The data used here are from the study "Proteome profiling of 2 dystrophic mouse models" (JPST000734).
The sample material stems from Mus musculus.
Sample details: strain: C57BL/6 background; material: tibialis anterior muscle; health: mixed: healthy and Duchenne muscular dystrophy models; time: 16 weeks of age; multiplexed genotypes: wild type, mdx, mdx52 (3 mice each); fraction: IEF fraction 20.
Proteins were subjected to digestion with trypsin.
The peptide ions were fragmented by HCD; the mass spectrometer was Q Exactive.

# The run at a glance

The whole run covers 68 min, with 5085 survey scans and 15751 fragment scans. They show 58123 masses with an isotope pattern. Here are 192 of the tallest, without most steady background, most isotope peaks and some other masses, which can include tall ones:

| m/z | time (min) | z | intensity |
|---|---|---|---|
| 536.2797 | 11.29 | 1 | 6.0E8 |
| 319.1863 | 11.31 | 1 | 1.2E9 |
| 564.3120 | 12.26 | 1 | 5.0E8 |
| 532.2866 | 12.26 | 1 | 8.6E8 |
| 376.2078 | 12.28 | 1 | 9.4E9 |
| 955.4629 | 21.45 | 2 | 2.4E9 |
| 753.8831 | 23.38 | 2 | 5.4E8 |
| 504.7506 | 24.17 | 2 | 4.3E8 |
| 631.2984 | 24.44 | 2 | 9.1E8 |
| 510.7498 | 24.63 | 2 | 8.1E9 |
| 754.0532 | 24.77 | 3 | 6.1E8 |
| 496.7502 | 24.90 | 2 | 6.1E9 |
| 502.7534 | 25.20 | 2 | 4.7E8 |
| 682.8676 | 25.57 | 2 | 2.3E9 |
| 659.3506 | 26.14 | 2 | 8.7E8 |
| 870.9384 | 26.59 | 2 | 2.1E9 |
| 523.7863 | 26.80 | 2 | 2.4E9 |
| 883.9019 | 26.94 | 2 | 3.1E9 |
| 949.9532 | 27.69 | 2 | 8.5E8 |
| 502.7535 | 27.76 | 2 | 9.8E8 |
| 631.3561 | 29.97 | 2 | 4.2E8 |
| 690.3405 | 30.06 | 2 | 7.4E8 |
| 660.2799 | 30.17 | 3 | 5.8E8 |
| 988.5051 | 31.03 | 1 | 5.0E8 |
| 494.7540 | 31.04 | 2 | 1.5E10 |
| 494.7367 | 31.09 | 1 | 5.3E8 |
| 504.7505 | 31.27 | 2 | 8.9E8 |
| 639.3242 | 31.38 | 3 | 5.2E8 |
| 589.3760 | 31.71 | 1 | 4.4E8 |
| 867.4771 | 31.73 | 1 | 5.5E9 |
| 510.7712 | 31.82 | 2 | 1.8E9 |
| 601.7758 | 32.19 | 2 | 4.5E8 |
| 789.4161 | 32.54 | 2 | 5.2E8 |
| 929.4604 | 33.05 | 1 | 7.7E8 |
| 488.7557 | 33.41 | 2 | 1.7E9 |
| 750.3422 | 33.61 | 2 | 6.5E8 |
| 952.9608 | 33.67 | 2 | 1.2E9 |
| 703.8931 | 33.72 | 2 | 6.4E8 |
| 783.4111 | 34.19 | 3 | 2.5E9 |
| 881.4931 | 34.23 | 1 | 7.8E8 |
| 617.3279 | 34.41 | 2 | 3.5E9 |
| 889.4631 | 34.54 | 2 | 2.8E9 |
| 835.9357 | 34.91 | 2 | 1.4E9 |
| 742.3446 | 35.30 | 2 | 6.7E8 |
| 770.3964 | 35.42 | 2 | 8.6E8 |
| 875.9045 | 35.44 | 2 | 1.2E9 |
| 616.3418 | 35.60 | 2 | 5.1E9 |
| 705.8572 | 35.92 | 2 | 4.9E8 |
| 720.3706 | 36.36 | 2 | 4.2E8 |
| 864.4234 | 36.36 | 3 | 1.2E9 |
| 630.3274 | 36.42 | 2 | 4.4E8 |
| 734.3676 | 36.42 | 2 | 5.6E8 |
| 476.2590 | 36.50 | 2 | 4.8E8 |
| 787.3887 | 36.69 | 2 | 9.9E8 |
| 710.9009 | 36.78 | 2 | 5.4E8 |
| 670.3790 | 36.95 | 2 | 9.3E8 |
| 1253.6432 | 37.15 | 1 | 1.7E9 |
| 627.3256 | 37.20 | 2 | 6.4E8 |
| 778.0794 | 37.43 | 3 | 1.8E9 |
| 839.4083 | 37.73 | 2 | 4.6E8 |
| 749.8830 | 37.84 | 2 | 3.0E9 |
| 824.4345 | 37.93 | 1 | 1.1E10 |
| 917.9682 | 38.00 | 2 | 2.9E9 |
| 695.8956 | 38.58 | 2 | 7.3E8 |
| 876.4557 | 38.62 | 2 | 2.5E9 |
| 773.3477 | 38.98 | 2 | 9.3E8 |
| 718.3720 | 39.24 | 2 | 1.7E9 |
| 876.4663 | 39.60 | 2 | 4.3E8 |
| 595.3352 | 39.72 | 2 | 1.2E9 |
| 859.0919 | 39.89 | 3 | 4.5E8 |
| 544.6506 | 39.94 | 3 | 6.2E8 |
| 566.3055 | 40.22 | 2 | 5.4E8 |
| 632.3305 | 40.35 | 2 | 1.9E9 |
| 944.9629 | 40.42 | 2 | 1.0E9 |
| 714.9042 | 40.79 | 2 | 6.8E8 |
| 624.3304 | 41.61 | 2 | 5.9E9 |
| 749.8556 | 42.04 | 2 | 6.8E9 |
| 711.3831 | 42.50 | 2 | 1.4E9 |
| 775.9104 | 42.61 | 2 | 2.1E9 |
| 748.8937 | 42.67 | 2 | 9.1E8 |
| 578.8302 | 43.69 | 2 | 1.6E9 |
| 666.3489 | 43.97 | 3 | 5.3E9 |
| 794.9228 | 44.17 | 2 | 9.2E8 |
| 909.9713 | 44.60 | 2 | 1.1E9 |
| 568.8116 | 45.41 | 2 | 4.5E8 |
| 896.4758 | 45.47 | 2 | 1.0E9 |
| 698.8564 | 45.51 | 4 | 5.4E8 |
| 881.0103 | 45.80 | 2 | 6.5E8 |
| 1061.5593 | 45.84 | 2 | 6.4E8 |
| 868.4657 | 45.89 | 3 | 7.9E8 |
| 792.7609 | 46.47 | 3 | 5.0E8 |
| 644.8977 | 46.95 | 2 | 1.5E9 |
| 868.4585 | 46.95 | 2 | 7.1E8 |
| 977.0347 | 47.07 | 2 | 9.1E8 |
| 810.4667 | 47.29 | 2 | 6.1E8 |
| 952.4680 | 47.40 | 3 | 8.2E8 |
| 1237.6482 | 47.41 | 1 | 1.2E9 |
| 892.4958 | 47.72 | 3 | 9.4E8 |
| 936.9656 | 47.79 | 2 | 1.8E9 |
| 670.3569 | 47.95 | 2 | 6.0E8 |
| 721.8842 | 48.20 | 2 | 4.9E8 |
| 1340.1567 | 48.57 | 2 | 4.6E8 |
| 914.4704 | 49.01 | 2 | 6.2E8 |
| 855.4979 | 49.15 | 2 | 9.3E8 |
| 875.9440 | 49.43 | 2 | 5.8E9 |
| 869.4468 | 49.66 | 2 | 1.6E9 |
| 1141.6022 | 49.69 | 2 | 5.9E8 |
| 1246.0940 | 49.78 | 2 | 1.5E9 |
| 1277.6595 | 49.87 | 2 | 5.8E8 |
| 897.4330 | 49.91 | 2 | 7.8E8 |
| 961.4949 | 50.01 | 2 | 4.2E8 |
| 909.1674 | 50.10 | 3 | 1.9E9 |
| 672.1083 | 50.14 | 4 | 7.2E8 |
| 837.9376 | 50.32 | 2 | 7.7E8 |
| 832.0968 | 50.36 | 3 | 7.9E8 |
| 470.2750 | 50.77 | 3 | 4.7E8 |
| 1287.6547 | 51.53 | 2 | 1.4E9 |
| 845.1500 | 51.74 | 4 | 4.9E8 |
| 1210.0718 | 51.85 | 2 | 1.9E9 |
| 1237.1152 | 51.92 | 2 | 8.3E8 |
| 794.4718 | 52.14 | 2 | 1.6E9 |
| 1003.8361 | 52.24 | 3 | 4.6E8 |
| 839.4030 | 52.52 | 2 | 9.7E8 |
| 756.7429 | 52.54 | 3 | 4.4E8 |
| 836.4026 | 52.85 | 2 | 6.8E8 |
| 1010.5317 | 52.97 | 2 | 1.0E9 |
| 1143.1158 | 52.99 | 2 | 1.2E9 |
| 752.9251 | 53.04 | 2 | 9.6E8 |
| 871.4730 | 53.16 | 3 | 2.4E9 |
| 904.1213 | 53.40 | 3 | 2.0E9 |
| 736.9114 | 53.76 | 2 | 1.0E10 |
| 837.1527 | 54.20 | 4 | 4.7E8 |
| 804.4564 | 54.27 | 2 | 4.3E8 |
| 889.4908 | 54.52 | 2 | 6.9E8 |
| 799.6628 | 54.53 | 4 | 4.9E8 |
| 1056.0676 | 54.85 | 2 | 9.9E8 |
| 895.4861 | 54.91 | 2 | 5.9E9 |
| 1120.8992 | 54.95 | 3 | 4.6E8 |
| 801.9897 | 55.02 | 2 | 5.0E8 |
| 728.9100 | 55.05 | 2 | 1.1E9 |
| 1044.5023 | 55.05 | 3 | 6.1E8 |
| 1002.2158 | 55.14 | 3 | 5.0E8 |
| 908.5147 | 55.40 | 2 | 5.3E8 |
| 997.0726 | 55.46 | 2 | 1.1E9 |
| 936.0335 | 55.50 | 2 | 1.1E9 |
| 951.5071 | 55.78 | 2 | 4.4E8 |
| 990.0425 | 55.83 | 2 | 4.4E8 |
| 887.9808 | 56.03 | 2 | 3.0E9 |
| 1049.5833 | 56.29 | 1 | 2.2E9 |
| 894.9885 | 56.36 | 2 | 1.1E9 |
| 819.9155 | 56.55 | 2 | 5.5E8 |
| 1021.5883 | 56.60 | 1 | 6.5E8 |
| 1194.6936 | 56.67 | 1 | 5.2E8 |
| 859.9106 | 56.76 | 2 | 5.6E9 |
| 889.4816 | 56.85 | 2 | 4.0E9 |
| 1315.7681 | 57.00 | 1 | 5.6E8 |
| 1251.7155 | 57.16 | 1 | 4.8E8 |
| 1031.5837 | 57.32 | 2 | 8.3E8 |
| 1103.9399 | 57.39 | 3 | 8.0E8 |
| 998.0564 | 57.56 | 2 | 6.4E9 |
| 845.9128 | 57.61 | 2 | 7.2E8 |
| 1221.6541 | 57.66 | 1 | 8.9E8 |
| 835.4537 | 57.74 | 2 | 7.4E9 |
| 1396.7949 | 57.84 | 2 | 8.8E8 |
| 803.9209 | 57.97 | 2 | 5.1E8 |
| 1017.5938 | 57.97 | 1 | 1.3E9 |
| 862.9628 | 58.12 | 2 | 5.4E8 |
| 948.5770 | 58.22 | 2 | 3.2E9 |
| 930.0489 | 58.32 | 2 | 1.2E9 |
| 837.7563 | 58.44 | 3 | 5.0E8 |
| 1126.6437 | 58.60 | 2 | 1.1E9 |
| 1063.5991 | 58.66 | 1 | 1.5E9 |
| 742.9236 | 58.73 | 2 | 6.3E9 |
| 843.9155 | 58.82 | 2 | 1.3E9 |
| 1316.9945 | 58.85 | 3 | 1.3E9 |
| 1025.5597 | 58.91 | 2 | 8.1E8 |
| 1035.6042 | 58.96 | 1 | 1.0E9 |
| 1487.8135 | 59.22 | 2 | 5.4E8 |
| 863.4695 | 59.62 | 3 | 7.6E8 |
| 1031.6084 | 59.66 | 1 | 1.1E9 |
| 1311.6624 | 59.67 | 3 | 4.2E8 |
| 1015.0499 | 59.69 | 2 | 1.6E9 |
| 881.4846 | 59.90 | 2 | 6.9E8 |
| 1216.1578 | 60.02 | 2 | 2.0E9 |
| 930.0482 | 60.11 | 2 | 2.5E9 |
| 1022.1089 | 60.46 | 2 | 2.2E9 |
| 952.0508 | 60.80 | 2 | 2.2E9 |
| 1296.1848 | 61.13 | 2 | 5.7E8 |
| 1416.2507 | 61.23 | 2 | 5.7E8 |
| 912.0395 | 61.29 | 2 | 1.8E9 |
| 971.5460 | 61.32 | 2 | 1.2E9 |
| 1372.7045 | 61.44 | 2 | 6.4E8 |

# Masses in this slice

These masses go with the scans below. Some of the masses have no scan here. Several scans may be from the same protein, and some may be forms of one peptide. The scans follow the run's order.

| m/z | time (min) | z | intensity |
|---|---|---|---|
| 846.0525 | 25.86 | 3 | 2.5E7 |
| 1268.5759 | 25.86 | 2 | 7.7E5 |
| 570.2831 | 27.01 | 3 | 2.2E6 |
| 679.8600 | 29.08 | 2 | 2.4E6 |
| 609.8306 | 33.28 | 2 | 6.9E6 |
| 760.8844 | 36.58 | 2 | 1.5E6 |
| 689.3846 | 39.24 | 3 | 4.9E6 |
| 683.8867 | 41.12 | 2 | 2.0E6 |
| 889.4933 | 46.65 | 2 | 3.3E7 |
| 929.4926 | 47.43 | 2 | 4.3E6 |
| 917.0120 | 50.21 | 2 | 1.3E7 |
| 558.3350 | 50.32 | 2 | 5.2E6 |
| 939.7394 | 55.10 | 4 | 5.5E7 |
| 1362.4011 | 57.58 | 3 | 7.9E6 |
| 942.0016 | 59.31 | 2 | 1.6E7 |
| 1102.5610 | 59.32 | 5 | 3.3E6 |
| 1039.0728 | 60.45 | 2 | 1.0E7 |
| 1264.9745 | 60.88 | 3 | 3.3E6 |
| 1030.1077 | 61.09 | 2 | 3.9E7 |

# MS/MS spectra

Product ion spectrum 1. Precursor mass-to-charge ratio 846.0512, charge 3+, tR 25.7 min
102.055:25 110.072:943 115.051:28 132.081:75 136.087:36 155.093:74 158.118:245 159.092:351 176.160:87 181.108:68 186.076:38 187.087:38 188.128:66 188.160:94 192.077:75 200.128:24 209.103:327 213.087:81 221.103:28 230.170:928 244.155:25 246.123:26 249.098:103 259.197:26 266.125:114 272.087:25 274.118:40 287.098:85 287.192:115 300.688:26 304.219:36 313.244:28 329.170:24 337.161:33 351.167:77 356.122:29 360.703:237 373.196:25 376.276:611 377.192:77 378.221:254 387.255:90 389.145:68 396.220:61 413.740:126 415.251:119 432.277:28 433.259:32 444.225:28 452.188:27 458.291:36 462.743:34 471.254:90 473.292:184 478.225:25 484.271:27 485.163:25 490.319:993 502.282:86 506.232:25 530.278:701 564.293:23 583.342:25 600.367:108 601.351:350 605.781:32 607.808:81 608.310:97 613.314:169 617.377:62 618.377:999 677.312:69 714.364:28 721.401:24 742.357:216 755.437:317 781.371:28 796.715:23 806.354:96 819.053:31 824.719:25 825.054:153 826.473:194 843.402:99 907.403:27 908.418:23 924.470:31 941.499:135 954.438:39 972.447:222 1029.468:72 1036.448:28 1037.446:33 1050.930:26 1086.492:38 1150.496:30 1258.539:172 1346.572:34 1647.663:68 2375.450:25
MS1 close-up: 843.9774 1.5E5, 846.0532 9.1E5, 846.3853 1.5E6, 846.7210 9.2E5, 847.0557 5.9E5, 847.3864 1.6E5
Peak annotations:
376.276  y1
490.319  y2
618.377  y3
755.437  y4
378.221  y4^2
826.473  y5
413.740  y5^2
941.499  y6
471.254  y6^2
564.293  y7^2
607.808  y8^2
287.192  b1
415.251  b2
530.278  b3
677.312  b4
806.354  b5
907.403  b6
1036.448  b7
1150.496  b9
473.292  y2-NH3
600.367  y3-H2O
601.351  y3-NH3
924.470  y6-NH3
462.743  y6-NH3^2
613.314  b4-CH4SO
742.357  b5-CH4SO
843.402  b6-CH4SO
972.447  b7-CH4SO
1029.468  b8-CH4SO
1086.492  b9-CH4SO
1258.539  b11-CH4SO
259.197  a1
387.255  a2
502.282  a3
824.719  precursor-CH4SO^3
115.051  internal GG
181.108  internal AH-CO
209.103  internal AH
246.123  internal SW-CO
266.125  internal HQ
274.118  internal SW
287.098  internal GGGD
337.161  internal AHQ
389.145  internal DSW
452.188  internal DAHQ
102.055  imm E
110.072  imm H
159.092  imm W
230.170  intact tag
608.310  y8^2 isotope
1037.446  b7 isotope
Top candidate: [+229.1629]-GQDM[+15.9949]ETEGGGDSWDAHQNK[+229.1629]
Reliability: secure, 99%
Alternative assignments: -

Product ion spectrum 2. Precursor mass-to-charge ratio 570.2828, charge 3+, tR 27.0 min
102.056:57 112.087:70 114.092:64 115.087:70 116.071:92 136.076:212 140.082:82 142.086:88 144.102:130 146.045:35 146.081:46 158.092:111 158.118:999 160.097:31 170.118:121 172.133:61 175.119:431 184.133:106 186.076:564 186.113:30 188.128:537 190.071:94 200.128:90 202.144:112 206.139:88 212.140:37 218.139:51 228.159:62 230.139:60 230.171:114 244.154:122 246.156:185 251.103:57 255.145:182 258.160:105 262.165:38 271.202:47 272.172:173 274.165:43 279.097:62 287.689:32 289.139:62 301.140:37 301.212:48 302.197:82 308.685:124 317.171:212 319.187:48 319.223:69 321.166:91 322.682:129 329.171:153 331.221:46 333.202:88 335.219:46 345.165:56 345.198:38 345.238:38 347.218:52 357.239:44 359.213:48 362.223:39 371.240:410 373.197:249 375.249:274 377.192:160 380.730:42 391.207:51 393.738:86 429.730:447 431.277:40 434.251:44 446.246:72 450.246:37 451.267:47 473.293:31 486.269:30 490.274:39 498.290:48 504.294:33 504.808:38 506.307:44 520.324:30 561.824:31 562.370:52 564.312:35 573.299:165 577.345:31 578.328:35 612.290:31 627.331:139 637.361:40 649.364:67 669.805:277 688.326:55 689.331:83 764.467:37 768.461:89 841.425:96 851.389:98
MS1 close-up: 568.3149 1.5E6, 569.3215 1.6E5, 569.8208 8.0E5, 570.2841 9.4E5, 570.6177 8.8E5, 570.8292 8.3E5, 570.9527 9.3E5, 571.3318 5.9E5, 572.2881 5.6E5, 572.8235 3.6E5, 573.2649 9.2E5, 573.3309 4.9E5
Peak annotations:
175.119  y1
272.172  y2
371.240  y3
486.269  y4
573.299  y5
688.326  y6
851.389  y7
359.213  b1
258.160  b2^2
322.682  b3^2
429.730  b5^2
612.290  b8^2
669.805  b9^2
158.092  y1-NH3
255.145  y2-NH3
498.290  b2-NH3
627.331  b3-NH3
841.425  b5-NH3
331.221  a1
102.056  imm E
112.087  imm R-NH3
136.076  imm Y
230.171  intact tag
Top candidate: [+229.1629]-EREVDYDSDVPR
Reliability: secure, 99%
Alternative assignments: -

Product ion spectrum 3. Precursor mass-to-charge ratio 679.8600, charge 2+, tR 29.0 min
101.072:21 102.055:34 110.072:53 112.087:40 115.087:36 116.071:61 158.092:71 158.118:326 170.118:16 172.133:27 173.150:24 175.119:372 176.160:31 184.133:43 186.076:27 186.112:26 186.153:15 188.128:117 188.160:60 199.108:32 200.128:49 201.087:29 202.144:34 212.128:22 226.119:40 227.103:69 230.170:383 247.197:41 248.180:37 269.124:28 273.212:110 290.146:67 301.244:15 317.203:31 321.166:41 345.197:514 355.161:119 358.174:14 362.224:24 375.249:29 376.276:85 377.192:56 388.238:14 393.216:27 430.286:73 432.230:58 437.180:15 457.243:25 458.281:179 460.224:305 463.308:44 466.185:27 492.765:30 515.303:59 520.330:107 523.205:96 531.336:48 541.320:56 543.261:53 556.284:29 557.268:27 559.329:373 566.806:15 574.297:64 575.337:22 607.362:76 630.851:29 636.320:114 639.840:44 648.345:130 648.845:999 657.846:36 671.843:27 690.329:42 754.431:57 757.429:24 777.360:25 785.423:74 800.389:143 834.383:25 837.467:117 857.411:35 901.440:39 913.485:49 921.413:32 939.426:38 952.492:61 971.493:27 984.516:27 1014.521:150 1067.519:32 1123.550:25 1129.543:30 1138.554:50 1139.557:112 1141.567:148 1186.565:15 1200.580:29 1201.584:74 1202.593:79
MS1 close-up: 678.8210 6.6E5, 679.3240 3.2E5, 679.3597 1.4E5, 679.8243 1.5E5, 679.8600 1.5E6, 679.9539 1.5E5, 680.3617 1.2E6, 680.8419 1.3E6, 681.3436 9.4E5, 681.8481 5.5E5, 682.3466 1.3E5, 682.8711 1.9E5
Peak annotations:
175.119  y1
574.297  y5
800.389  y7
901.440  y8
1014.521  y9
345.197  b1
458.281  b2
559.329  b3
785.423  b5
913.485  b6
984.516  b7
158.092  y1-NH3
358.174  y3-NH3
556.284  y5-H2O
557.268  y5-NH3
541.320  b3-H2O
317.203  a1
430.286  a2
531.336  a3
757.429  a5
355.161  internal PEQ
101.072  imm Q
102.055  imm E
112.087  imm R-NH3
230.170  intact tag
Top candidate: [+229.1629]-DLTPEQAAER
Reliability: secure, 99%
Alternative assignments: -

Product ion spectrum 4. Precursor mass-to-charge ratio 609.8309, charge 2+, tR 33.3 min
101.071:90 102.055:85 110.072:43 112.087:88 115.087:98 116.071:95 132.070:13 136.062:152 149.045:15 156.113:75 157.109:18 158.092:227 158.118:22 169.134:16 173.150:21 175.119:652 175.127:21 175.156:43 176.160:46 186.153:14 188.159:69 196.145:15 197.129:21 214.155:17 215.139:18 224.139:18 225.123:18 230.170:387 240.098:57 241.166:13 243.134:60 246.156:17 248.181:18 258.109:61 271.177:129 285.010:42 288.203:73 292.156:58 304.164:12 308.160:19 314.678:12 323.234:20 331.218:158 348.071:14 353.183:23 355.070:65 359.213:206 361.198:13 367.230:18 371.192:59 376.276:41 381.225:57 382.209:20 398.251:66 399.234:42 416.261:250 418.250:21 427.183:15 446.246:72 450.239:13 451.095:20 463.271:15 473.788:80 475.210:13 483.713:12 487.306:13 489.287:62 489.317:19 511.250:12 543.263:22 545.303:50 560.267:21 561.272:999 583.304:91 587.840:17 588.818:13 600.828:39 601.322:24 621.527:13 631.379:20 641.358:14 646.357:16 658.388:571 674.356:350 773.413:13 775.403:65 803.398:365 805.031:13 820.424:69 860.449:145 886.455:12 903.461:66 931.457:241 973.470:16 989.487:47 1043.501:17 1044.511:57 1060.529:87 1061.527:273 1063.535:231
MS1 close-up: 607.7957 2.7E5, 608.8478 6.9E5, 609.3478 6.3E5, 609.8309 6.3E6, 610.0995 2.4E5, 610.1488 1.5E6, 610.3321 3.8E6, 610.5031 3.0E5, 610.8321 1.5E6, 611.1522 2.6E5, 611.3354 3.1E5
Peak annotations:
175.119  y1
288.203  y2
416.261  y3
545.303  y4
658.388  y5
773.413  y6
860.449  y7
359.213  b1
446.246  b2
561.272  b3
674.356  b4
803.398  b5
931.457  b6
157.109  y1-H2O
158.092  y1-NH3
271.177  y2-NH3
398.251  y3-H2O
399.234  y3-NH3
641.358  y5-NH3
543.263  b3-H2O
331.218  a1
418.250  a2
646.357  a4
775.403  a5
903.461  a6
600.828  precursor-H2O^2
601.322  precursor-NH3^2
215.139  internal IE-CO
225.123  internal IE-H2O
240.098  internal EQ-H2O
243.134  internal IE
258.109  internal EQ
353.183  internal IEQ-H2O
371.192  internal IEQ
101.071  imm Q
102.055  imm E
112.087  imm R-NH3
230.170  intact tag
Top candidate: [+229.1629]-ESDIEQLR
Reliability: secure, 99%
Alternative assignments: -

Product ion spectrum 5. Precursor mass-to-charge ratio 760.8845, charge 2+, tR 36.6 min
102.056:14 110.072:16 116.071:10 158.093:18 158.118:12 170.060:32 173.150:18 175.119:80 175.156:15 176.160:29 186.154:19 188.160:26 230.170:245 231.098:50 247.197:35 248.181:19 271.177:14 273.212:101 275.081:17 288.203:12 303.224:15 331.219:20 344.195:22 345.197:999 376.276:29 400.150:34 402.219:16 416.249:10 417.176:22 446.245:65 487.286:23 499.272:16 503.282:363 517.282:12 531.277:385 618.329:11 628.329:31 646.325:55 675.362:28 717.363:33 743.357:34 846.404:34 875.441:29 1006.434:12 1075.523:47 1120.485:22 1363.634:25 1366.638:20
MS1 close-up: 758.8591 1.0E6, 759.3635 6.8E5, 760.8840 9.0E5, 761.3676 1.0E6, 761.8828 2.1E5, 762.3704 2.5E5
Peak annotations:
175.119  y1
288.203  y2
675.362  y5
875.441  y7
1075.523  y9
331.219  b1
446.245  b2
517.282  b3
646.325  b4
717.363  b5
846.404  b6
1006.434  b7
1120.485  b8
158.093  y1-NH3
271.177  y2-NH3
499.272  b3-H2O
303.224  a1
618.329  a4
102.056  imm E
230.170  intact tag
Top candidate: [+229.1629]-TDAEAEC[+57.0215]NILR
Reliability: secure, 99%
Alternative assignments: -

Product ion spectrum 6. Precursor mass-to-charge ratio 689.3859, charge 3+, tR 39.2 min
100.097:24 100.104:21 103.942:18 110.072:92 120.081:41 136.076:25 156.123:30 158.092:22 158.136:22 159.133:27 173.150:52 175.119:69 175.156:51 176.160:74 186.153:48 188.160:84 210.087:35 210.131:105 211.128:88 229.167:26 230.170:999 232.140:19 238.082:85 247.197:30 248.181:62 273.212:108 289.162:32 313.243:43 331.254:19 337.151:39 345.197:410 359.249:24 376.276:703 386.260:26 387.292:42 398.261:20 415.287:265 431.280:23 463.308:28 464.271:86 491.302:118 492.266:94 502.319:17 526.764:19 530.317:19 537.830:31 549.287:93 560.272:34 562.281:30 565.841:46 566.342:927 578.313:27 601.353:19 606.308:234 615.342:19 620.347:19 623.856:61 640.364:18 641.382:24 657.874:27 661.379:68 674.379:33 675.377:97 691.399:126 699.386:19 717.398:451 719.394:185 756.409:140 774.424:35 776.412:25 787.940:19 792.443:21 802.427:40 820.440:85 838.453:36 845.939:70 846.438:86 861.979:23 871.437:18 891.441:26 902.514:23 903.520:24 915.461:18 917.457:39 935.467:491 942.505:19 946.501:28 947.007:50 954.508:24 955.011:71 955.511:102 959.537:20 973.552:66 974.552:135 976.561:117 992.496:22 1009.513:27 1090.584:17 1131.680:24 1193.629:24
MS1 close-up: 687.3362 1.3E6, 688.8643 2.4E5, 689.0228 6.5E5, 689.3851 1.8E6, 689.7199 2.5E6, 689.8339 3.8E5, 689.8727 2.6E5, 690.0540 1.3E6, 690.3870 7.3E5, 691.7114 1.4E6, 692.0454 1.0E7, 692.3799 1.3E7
Peak annotations:
376.276  y1
491.302  y2
620.347  y3
717.398  y4
537.830  y5^2
1131.680  y6
566.342  y6^2
623.856  y7^2
674.379  y8^2
787.940  y11^2
345.197  b1
492.266  b2
549.287  b3
606.308  b4
719.394  b5
820.440  b6
935.467  b7
992.496  b8
675.377  b9^2
845.939  b12^2
359.249  y1-NH3
699.386  y4-H2O
615.342  y7-NH3^2
802.427  b6-H2O
917.457  b7-H2O
464.271  a2
578.313  a4
691.399  a5
792.443  a6
387.292  internal GK[+229.1629]-CO
415.287  internal GK[+229.1629]
530.317  internal N[+0.9840]GK[+229.1629]
641.382  internal GK[+229.1629]PE
120.081  imm F
230.170  intact tag
846.438  b12^2 isotope
Top candidate: [+229.1629]-DFGGITN[+0.9840]GK[+229.1629]PEDK[+229.1629]
Reliability: secure, 99%
Alternative assignments: -

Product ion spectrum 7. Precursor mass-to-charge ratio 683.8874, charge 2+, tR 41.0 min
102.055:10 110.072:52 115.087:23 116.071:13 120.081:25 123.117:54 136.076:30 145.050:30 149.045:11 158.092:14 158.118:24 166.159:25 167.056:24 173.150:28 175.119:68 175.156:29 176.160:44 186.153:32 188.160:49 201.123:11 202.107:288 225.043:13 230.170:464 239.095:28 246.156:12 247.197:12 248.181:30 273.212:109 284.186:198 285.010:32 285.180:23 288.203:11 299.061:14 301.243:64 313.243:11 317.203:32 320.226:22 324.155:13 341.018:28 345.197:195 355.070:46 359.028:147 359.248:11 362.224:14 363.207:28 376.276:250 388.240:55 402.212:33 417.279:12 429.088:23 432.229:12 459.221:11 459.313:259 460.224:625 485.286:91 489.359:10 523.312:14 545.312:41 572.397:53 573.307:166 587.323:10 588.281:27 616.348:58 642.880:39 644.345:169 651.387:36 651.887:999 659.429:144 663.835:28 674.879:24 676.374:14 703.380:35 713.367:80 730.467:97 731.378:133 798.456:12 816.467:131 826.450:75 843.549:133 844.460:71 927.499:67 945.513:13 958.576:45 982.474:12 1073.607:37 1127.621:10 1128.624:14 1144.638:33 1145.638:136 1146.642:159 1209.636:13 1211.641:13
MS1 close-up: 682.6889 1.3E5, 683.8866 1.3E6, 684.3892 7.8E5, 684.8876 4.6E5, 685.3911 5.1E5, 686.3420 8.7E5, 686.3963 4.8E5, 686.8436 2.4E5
Peak annotations:
376.276  y1
523.312  y2
345.197  b1
460.224  b2
573.307  b3
644.345  b4
731.378  b5
844.460  b6
359.248  y1-NH3
459.313  y2-CH4SO
572.397  y3-CH4SO
659.429  y4-CH4SO
730.467  y5-CH4SO
843.549  y6-CH4SO
958.576  y7-CH4SO
713.367  b5-H2O
826.450  b6-H2O
927.499  b7-CH4SO
317.203  a1
432.229  a2
545.312  a3
616.348  a4
703.380  a5
816.467  a6
651.887  precursor-CH4SO^2
674.879  precursor-H2O^2
230.170  intact tag
Top candidate: [+229.1629]-DDLASIM[+15.9949]K[+229.1629]
Reliability: secure, 99%
Alternative assignments: -

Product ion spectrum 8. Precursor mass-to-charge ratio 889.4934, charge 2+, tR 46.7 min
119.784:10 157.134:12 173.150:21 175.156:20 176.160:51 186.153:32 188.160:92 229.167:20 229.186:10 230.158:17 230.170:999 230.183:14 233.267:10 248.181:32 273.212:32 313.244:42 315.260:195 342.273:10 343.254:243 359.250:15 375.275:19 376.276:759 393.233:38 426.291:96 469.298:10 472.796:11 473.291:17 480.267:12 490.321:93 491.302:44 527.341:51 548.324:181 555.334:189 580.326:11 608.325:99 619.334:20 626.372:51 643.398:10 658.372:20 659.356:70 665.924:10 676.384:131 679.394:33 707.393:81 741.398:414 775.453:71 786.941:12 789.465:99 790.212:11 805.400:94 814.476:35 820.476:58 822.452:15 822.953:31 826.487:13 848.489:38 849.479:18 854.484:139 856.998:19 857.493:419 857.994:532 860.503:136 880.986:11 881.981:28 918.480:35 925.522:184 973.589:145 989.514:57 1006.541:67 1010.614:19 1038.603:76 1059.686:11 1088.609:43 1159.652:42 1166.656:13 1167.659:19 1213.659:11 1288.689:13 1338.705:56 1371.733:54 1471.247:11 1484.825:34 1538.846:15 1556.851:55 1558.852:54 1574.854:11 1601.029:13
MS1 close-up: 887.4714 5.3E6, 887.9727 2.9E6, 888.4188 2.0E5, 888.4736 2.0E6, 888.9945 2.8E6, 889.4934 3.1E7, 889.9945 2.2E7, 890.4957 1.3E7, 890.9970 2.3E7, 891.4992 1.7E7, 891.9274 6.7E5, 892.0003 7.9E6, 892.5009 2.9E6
Peak annotations:
376.276  y1
491.302  y2
548.324  y3
676.384  y4
789.465  y5
860.503  y6
973.589  y7
1088.609  y8
1159.652  y9
580.326  y9^2
1288.689  y10
343.254  b1
619.334  b3
805.400  b5
918.480  b6
989.514  b7
359.250  y1-NH3
473.291  y2-H2O
658.372  y4-H2O
659.356  y4-NH3
1371.733  y11-CH4SO
426.291  b2-CH4SO
555.334  b3-CH4SO
626.372  b4-CH4SO
741.398  b5-CH4SO
854.484  b6-CH4SO
925.522  b7-CH4SO
1038.603  b8-CH4SO
1166.656  b9-CH4SO
1338.705  b11-CH4SO
315.260  a1
857.493  precursor-CH4SO^2
880.986  precursor-NH3^2
230.170  intact tag
857.994  precursor-CH4SO^2 isotope
Top candidate: [+229.1629]-LM[+15.9949]EADIAIQGDK[+229.1629]
Reliability: secure, 99%
Alternative assignments: -

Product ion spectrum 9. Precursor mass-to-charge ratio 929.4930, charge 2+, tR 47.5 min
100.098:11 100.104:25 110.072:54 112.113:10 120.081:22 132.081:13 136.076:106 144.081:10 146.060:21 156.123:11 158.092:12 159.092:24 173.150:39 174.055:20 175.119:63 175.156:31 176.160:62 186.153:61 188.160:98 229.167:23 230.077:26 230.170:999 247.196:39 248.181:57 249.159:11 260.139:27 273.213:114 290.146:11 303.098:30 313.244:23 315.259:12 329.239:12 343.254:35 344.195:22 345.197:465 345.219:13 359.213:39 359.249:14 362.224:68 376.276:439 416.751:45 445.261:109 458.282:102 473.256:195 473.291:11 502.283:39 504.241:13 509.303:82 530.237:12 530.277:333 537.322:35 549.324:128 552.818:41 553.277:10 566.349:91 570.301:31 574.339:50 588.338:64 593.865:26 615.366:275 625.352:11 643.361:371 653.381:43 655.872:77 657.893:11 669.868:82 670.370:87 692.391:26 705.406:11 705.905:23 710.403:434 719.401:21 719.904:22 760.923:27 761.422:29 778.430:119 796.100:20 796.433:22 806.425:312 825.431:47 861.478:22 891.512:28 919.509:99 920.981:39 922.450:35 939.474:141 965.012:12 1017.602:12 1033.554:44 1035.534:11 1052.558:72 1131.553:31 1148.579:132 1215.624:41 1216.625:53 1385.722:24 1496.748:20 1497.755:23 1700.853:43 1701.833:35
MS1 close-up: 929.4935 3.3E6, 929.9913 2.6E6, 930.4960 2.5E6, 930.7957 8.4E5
Peak annotations:
376.276  y1
566.349  y2
653.381  y3
710.403  y4
825.431  y5
939.474  y6
1052.558  y7
1215.624  y8
1385.722  y10
345.197  b1
473.256  b2
530.277  b3
643.361  b4
806.425  b5
919.509  b6
1033.554  b7
1148.579  b8
359.249  y1-NH3
549.324  y2-NH3
692.391  y4-H2O
922.450  y6-NH3
1035.534  y7-NH3
1496.748  y11-NH3
625.352  b4-H2O
1131.553  b8-NH3
445.261  a2
502.283  a3
615.366  a4
778.430  a5
891.512  a6
920.981  precursor-NH3^2
230.077  internal ND
136.076  imm Y
159.092  imm W
230.170  intact tag
1216.625  y8 isotope
1497.755  y11-NH3 isotope
Top candidate: [+229.1629]-DQGLYINDGSW[+3.9949]K[+229.1629]
Reliability: probable, 90%
Alternative assignments: -

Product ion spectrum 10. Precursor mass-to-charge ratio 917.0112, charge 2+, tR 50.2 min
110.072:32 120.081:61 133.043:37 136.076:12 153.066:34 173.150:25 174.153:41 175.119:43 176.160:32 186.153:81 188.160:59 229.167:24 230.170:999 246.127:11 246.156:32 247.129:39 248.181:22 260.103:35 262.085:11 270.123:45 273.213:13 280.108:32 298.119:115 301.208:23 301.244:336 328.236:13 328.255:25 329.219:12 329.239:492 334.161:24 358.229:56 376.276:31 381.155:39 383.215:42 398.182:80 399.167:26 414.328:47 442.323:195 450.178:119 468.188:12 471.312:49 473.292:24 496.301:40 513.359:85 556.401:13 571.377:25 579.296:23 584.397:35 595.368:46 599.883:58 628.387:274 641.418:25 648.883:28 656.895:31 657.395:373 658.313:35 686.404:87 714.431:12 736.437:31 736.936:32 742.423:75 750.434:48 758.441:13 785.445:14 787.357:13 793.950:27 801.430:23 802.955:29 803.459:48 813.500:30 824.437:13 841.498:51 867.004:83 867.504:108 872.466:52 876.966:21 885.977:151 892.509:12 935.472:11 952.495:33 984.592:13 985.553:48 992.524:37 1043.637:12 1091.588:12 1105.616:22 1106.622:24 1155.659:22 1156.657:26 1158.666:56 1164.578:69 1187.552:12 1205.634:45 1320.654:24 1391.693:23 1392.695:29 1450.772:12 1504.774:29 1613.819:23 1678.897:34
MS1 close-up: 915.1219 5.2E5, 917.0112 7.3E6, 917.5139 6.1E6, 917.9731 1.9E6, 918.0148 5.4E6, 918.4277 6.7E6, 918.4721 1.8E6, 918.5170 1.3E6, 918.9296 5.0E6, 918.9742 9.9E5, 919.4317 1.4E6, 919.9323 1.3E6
Peak annotations:
376.276  y1
992.524  y5
1091.588  y6
1205.634  y7
1320.654  y8
1391.693  y9
1504.774  y10
329.239  b1
442.323  b2
513.359  b3
628.387  b4
742.423  b5
841.498  b6
301.244  a1
414.328  a2
714.431  a5
813.500  a6
230.170  intact tag
1392.695  y9 isotope
Top candidate: [+229.1629]-VIADNVK[+100.0160]DWSK[+229.1629]
Reliability: probable, 90%
Alternative assignments: -

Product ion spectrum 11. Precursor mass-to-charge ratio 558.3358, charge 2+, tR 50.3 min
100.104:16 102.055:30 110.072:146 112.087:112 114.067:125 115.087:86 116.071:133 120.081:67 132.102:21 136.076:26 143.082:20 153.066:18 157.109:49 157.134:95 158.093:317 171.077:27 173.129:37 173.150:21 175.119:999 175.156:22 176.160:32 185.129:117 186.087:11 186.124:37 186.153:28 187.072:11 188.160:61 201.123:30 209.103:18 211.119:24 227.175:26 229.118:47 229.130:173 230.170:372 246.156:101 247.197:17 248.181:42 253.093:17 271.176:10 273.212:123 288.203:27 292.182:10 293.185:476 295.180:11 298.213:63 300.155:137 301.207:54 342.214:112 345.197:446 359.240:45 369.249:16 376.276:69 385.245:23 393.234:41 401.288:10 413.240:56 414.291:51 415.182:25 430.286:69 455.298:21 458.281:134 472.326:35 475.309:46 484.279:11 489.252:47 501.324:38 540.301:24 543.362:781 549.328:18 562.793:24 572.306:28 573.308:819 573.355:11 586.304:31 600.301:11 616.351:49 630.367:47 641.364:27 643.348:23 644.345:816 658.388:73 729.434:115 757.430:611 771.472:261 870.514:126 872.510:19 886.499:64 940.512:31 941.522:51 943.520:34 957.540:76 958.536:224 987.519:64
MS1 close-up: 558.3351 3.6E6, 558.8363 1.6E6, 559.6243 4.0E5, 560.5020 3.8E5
Peak annotations:
175.119  y1
246.156  y2
359.240  y3
472.326  y4
543.362  y5
658.388  y6
771.472  y7
345.197  b1
458.281  b2
573.308  b3
644.345  b4
757.430  b5
870.514  b6
157.109  y1-H2O
158.093  y1-NH3
229.130  y2-NH3
342.214  y3-NH3
455.298  y4-NH3
641.364  y6-NH3
430.286  a2
616.351  a4
729.434  a5
549.328  precursor-H2O^2
157.134  internal AL-CO
185.129  internal AL
187.072  internal DA
201.123  internal ID-CO
227.175  internal LL
229.118  internal ID
298.213  internal ALL
300.155  internal IDA
369.249  internal ALLA
413.240  internal IDAL
112.087  imm R-NH3
230.170  intact tag
Top candidate: [+229.1629]-DIDALLAR
Reliability: secure, 99%
Alternative assignments: -

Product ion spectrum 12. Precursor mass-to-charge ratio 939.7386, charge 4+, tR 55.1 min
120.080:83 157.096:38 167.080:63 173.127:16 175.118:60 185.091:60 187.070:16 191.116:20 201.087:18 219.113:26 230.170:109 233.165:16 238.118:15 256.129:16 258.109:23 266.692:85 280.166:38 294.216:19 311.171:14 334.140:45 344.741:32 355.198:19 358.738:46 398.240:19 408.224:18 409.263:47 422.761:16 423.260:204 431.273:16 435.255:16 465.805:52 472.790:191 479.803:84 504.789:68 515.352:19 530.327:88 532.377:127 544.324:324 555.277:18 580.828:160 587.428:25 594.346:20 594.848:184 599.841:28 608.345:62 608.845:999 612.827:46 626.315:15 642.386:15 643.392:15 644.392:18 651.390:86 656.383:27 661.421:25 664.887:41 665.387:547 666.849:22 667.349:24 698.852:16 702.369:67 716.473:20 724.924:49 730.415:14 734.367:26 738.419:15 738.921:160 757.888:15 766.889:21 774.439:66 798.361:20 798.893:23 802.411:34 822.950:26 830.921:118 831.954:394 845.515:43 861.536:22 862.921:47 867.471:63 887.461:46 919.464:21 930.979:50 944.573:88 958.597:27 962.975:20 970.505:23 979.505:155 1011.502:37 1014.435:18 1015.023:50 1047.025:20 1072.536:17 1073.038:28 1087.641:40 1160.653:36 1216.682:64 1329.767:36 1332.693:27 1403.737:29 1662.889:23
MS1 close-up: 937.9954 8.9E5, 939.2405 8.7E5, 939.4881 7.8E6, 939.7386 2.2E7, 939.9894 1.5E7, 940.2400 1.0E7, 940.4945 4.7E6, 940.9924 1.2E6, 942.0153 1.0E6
Peak annotations:
175.118  y1
532.377  y2
266.692  y2^2
661.421  y3
861.536  y5
431.273  y5^2
504.789  y6^2
612.827  y8^2
698.852  y10^2
734.367  y11^2
798.893  y12^2
862.921  y14^2
919.464  y15^2
962.975  y16^2
1011.502  y17^2
1047.025  y18^2
587.428  b1
294.216  b1^2
716.473  b2
358.738  b2^2
845.515  b3
423.260  b3^2
958.597  b4
479.803  b4^2
1087.641  b5
544.324  b5^2
1216.682  b6
608.845  b6^2
1329.767  b7
665.387  b7^2
738.921  b8^2
774.439  b9^2
1662.889  b10
831.954  b10^2
867.471  b11^2
515.352  y2-NH3
644.392  y3-NH3
422.761  y5-NH3^2
944.573  y6-CH4SO
472.790  y6-CH4SO^2
1160.653  y8-CH4SO
580.828  y8-CH4SO^2
1332.693  y10-CH4SO
666.849  y10-CH4SO^2
1403.737  y11-CH4SO
702.369  y11-CH4SO^2
766.889  y12-CH4SO^2
830.921  y14-CH4SO^2
887.461  y15-CH4SO^2
930.979  y16-CH4SO^2
979.505  y17-CH4SO^2
1015.023  y18-CH4SO^2
599.841  b6-H2O^2
656.383  b7-H2O^2
730.415  b8-NH3^2
822.950  b10-H2O^2
157.096  internal PS-CO
167.080  internal PS-H2O
185.091  internal PS
187.070  internal AD
191.116  internal FA-CO
201.087  internal AE
219.113  internal FA
238.118  internal APS-H2O
256.129  internal APS
258.109  internal ADA
334.140  internal FAD
355.198  internal PSLG
555.277  internal PSLGAE
120.080  imm F
230.170  intact tag
667.349  y10-CH4SO^2 isotope
Top candidate: [+229.1629]-K[+229.1629]EELEELFADAPSLGAEAGDTDM[+15.9949]SIEK[+229.1629]R at M+1
Reliability: secure, 99%
Alternative assignments: -

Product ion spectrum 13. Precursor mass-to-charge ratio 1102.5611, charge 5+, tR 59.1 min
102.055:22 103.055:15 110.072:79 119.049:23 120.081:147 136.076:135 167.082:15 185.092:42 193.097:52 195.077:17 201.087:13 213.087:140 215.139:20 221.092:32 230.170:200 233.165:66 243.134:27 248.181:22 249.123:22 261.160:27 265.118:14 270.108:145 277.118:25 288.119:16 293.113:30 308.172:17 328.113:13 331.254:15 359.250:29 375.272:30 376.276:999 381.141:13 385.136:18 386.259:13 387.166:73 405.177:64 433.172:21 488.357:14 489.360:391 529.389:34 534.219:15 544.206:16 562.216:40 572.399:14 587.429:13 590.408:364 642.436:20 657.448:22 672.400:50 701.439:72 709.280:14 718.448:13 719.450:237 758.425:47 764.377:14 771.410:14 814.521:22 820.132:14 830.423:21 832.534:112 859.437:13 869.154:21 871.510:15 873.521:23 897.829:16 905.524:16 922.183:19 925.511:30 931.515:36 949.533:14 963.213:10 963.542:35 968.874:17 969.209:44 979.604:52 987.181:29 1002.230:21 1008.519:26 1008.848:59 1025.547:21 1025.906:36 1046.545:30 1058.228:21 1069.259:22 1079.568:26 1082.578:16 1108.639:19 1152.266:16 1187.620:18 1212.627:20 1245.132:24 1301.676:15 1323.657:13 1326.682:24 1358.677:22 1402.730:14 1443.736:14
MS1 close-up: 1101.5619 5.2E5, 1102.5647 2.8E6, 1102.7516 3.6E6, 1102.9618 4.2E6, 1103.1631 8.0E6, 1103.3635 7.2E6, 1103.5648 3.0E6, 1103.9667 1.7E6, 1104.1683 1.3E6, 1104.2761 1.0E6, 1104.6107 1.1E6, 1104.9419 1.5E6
Peak annotations:
376.276  y1
489.360  y2
590.408  y3
719.450  y4
832.534  y5
979.604  y6
1108.639  y7
587.429  b1
529.389  b3^2
642.436  b5^2
905.524  b9^2
1358.677  b16^2
1008.519  b19^3
1323.657  b28^3
359.250  y1-NH3
572.399  y3-H2O
701.439  y4-H2O
814.521  y5-H2O
185.092  internal DP-CO
193.097  internal GY-CO
201.087  internal AE
213.087  internal DP
215.139  internal TL
221.092  internal GY
233.165  internal FL-CO
243.134  internal LE
249.123  internal EF-CO
261.160  internal FL
265.118  internal YE-CO
270.108  internal PDG
277.118  internal EF
293.113  internal YE
308.172  internal GIH
328.113  internal DPD
385.136  internal DPDG
433.172  internal PDGY
562.216  internal PDGYE
709.280  internal PDGYEF
102.055  imm E
110.072  imm H
120.081  imm F
136.076  imm Y
230.170  intact tag
1008.848  b19^3 isotope
Top candidate: [+229.1629]-K[+229.1629]LK[+229.1629]PESM[+15.9949]YETW[+31.9898]EDDLDGIHIVAFAEEADPDGYEFLETLK[+229.1629]
Reliability: outside chance, 30%
Alternative assignments: -

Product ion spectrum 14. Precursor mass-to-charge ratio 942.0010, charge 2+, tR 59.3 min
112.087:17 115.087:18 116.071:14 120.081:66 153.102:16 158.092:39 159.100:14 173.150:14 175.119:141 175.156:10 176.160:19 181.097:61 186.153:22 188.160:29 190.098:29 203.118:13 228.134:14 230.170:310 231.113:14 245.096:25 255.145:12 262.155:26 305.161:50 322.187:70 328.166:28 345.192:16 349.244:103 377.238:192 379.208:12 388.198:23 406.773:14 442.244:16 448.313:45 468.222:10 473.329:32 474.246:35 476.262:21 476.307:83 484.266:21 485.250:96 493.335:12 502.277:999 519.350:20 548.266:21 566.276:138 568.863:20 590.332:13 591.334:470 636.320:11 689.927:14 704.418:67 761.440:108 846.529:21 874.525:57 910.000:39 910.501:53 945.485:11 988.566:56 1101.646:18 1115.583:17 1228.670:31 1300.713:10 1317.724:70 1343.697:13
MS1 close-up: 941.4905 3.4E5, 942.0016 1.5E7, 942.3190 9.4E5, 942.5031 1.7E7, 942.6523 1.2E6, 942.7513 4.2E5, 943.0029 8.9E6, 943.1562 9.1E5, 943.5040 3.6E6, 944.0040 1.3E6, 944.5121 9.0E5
Peak annotations:
175.119  y1
322.187  y2
566.276  y4
377.238  b1
476.307  b2
591.334  b3
704.418  b4
761.440  b5
874.525  b6
988.566  b7
1101.646  b8
1317.724  b10
158.092  y1-NH3
305.161  y2-NH3
502.277  y4-CH4SO
548.266  y4-H2O
945.485  y8-CH4SO
1115.583  y10-CH4SO
1228.670  y11-CH4SO
1343.697  y12-CH4SO
349.244  a1
448.313  a2
846.529  a6
910.000  precursor-CH4SO^2
228.134  internal IN
245.096  internal PM[+15.9949]
112.087  imm R-NH3
120.081  imm F
230.170  intact tag
910.501  precursor-CH4SO^2 isotope
Top candidate: [+229.1629]-FVDIGINLTDPM[+15.9949]FR
Reliability: secure, 99%
Alternative assignments: -

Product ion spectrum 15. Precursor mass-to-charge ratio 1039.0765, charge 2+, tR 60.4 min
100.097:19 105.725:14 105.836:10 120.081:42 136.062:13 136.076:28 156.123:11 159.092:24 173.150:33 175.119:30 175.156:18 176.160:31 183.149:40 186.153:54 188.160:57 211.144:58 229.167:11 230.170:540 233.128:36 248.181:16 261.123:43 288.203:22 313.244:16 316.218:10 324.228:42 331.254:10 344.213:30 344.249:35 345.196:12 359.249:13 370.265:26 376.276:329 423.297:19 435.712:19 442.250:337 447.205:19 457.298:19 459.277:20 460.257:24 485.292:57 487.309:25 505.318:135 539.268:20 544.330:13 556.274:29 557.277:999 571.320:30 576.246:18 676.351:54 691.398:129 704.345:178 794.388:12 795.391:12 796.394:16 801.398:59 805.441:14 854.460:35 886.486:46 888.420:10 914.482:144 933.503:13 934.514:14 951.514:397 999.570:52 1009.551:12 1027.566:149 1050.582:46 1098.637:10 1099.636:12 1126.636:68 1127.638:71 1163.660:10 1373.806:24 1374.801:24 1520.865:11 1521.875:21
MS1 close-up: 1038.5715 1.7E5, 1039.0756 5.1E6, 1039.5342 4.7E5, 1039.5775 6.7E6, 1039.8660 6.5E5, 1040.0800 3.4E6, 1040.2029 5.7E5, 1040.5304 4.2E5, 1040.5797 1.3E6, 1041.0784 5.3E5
Peak annotations:
376.276  y1
505.318  y2
691.398  y3
854.460  y4
951.514  y5
1050.582  y6
1163.660  y7
1373.806  y9
1520.865  y10
442.250  b2
557.277  b3
704.345  b4
801.398  b5
914.482  b6
1027.566  b7
1126.636  b8
359.249  y1-NH3
487.309  y2-H2O
933.503  y5-H2O
539.268  b3-H2O
1009.551  b7-H2O
676.351  a4
886.486  a6
999.570  a7
1098.637  a8
183.149  internal PL-CO
211.144  internal PL
233.128  internal PY-CO
261.123  internal PY
324.228  internal PLL
423.297  internal PLLV
447.205  internal PYW
576.246  internal PYWE
120.081  imm F
136.076  imm Y
159.092  imm W
230.170  intact tag
934.514  y5-H2O isotope
1099.636  a8 isotope
1127.638  b8 isotope
1374.801  y9 isotope
Top candidate: [+229.1629]-PDDFPLLVPYWEK[+229.1629]
Reliability: secure, 99%
Alternative assignments: -

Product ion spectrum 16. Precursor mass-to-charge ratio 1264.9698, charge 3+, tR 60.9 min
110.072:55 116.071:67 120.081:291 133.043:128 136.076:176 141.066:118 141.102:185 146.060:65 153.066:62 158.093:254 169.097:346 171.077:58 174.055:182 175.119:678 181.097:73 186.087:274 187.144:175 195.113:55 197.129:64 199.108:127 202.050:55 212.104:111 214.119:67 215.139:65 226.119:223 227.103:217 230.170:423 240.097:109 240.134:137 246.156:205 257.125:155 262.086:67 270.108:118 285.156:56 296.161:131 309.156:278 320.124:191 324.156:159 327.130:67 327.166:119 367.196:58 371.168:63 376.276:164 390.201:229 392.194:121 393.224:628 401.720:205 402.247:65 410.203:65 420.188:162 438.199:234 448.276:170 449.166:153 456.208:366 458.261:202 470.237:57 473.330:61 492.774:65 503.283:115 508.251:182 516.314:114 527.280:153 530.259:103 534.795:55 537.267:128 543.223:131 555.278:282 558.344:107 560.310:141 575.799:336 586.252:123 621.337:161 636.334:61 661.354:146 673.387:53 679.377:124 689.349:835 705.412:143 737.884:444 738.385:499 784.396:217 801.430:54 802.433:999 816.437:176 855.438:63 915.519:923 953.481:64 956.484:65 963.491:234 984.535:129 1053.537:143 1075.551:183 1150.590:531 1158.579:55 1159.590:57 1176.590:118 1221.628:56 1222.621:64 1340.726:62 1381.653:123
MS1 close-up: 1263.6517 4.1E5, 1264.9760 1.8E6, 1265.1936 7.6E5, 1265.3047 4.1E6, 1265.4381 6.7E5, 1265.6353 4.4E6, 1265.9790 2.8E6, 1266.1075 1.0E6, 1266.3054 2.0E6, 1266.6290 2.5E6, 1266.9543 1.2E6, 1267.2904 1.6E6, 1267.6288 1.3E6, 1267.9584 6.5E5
Peak annotations:
175.119  y1
246.156  y2
393.224  y3
508.251  y4
621.337  y5
784.396  y6
855.438  y7
956.484  y8
1053.537  y9
1150.590  y10
575.799  y10^2
1221.628  y11
1381.653  y12
390.201  b1
503.283  b2
560.310  b3
689.349  b4
802.433  b5
915.519  b6
1075.551  b7
1176.590  b8
158.093  y1-NH3
470.237  y8-NH3^2
1158.579  b8-H2O
661.354  a4
141.102  internal PA-CO
169.097  internal PA
181.097  internal PT-H2O
186.087  internal NA
187.144  internal TL-CO
195.113  internal PP
197.129  internal VP
199.108  internal PT
214.119  internal NV
215.139  internal TL
226.119  internal PAG
257.125  internal NAA
262.086  internal C[+57.0215]T
285.156  internal ANV
296.161  internal PPT
327.166  internal PAGT
367.196  internal APPT
371.168  internal NAAN
456.208  internal PAGTE
530.259  internal PPTAY
555.278  internal PAGTEV
120.081  imm F
133.043  imm C(cam)
136.076  imm Y
230.170  intact tag
1159.590  b8-H2O isotope
1222.621  y11 isotope
Top candidate: [+229.1629]-C[+57.0215]LGELIC[+57.0215]TLNAANVPAGTEVVC[+57.0215]APPTAYIDFAR
Reliability: secure, 99%
Alternative assignments: -

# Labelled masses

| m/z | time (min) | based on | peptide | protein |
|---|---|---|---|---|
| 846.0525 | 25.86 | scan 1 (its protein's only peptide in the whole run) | [+229.1629]-GQDM[+15.9949]ETEGGGDSWDAHQNK[+229.1629] | Tmed2 (rests on one peptide) |
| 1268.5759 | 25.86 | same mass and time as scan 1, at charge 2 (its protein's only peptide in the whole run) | [+229.1629]-GQDM[+15.9949]ETEGGGDSWDAHQNK[+229.1629] | Tmed2 (rests on one peptide) |
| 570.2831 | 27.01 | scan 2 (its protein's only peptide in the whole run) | [+229.1629]-EREVDYDSDVPR | Gtpbp2 (rests on one peptide) |
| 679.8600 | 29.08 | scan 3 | [+229.1629]-DLTPEQAAER | Galt |
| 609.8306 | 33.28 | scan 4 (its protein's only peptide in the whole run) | [+229.1629]-ESDIEQLR | Rock1 (rests on one peptide) |
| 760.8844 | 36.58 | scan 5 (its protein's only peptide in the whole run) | [+229.1629]-TDAEAEC[+57.0215]NILR | Sgf29 (rests on one peptide) |
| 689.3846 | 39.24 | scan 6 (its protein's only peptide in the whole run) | [+229.1629]-DFGGITN[+0.9840]GK[+229.1629]PEDK[+229.1629] | Acad9 (rests on one peptide) |
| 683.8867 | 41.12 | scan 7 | [+229.1629]-DDLASIM[+15.9949]K[+229.1629] | Galt |
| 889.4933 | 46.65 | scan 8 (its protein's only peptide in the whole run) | [+229.1629]-LM[+15.9949]EADIAIQGDK[+229.1629] | Sptb (rests on one peptide) |
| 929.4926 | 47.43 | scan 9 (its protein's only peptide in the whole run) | [+229.1629]-DQGLYINDGSW[+3.9949]K[+229.1629] | Nmnat3 (rests on one peptide) |
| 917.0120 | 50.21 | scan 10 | [+229.1629]-VIADNVK[+100.0160]DWSK[+229.1629] | Tpi1 |
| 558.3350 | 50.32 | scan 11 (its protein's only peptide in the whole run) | [+229.1629]-DIDALLAR | Gna12 (rests on one peptide) |
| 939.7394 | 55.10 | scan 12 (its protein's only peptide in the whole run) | [+229.1629]-K[+229.1629]EELEELFADAPSLGAEAGDTDM[+15.9949]SIEK[+229.1629]R at M+1 | Sptb (rests on one peptide) |
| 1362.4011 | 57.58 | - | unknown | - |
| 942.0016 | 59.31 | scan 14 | [+229.1629]-FVDIGINLTDPM[+15.9949]FR | Tatdn1 |
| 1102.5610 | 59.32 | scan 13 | [+229.1629]-K[+229.1629]LK[+229.1629]PESM[+15.9949]YETW[+31.9898]EDDLDGIHIVAFAEEADPDGYEFLETLK[+229.1629] (only a guess) | Casq1, if the peptide is right |
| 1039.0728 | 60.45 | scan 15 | [+229.1629]-PDDFPLLVPYWEK[+229.1629] | Casq1 |
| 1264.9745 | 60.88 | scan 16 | [+229.1629]-C[+57.0215]LGELIC[+57.0215]TLNAANVPAGTEVVC[+57.0215]APPTAYIDFAR | Tpi1 |
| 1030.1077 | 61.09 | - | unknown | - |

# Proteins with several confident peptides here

- Scans 3 and 7: 2 peptides of Galactose-1-phosphate uridylyltransferase (Galt, Q03249). These scans cover residues 273-280 and 348-357 of its 379 residues.
- Scans 8 and 12: 2 peptides of Spectrin beta chain, erythrocytic (Sptb, P15508). These scans cover residues 564-575 and 1424-1451 of its 2128 residues.
- Scans 10 and 16: 2 peptides of Triosephosphate isomerase (Tpi1, P17751). These scans cover residues 21-53 and 150-160 of its 249 residues.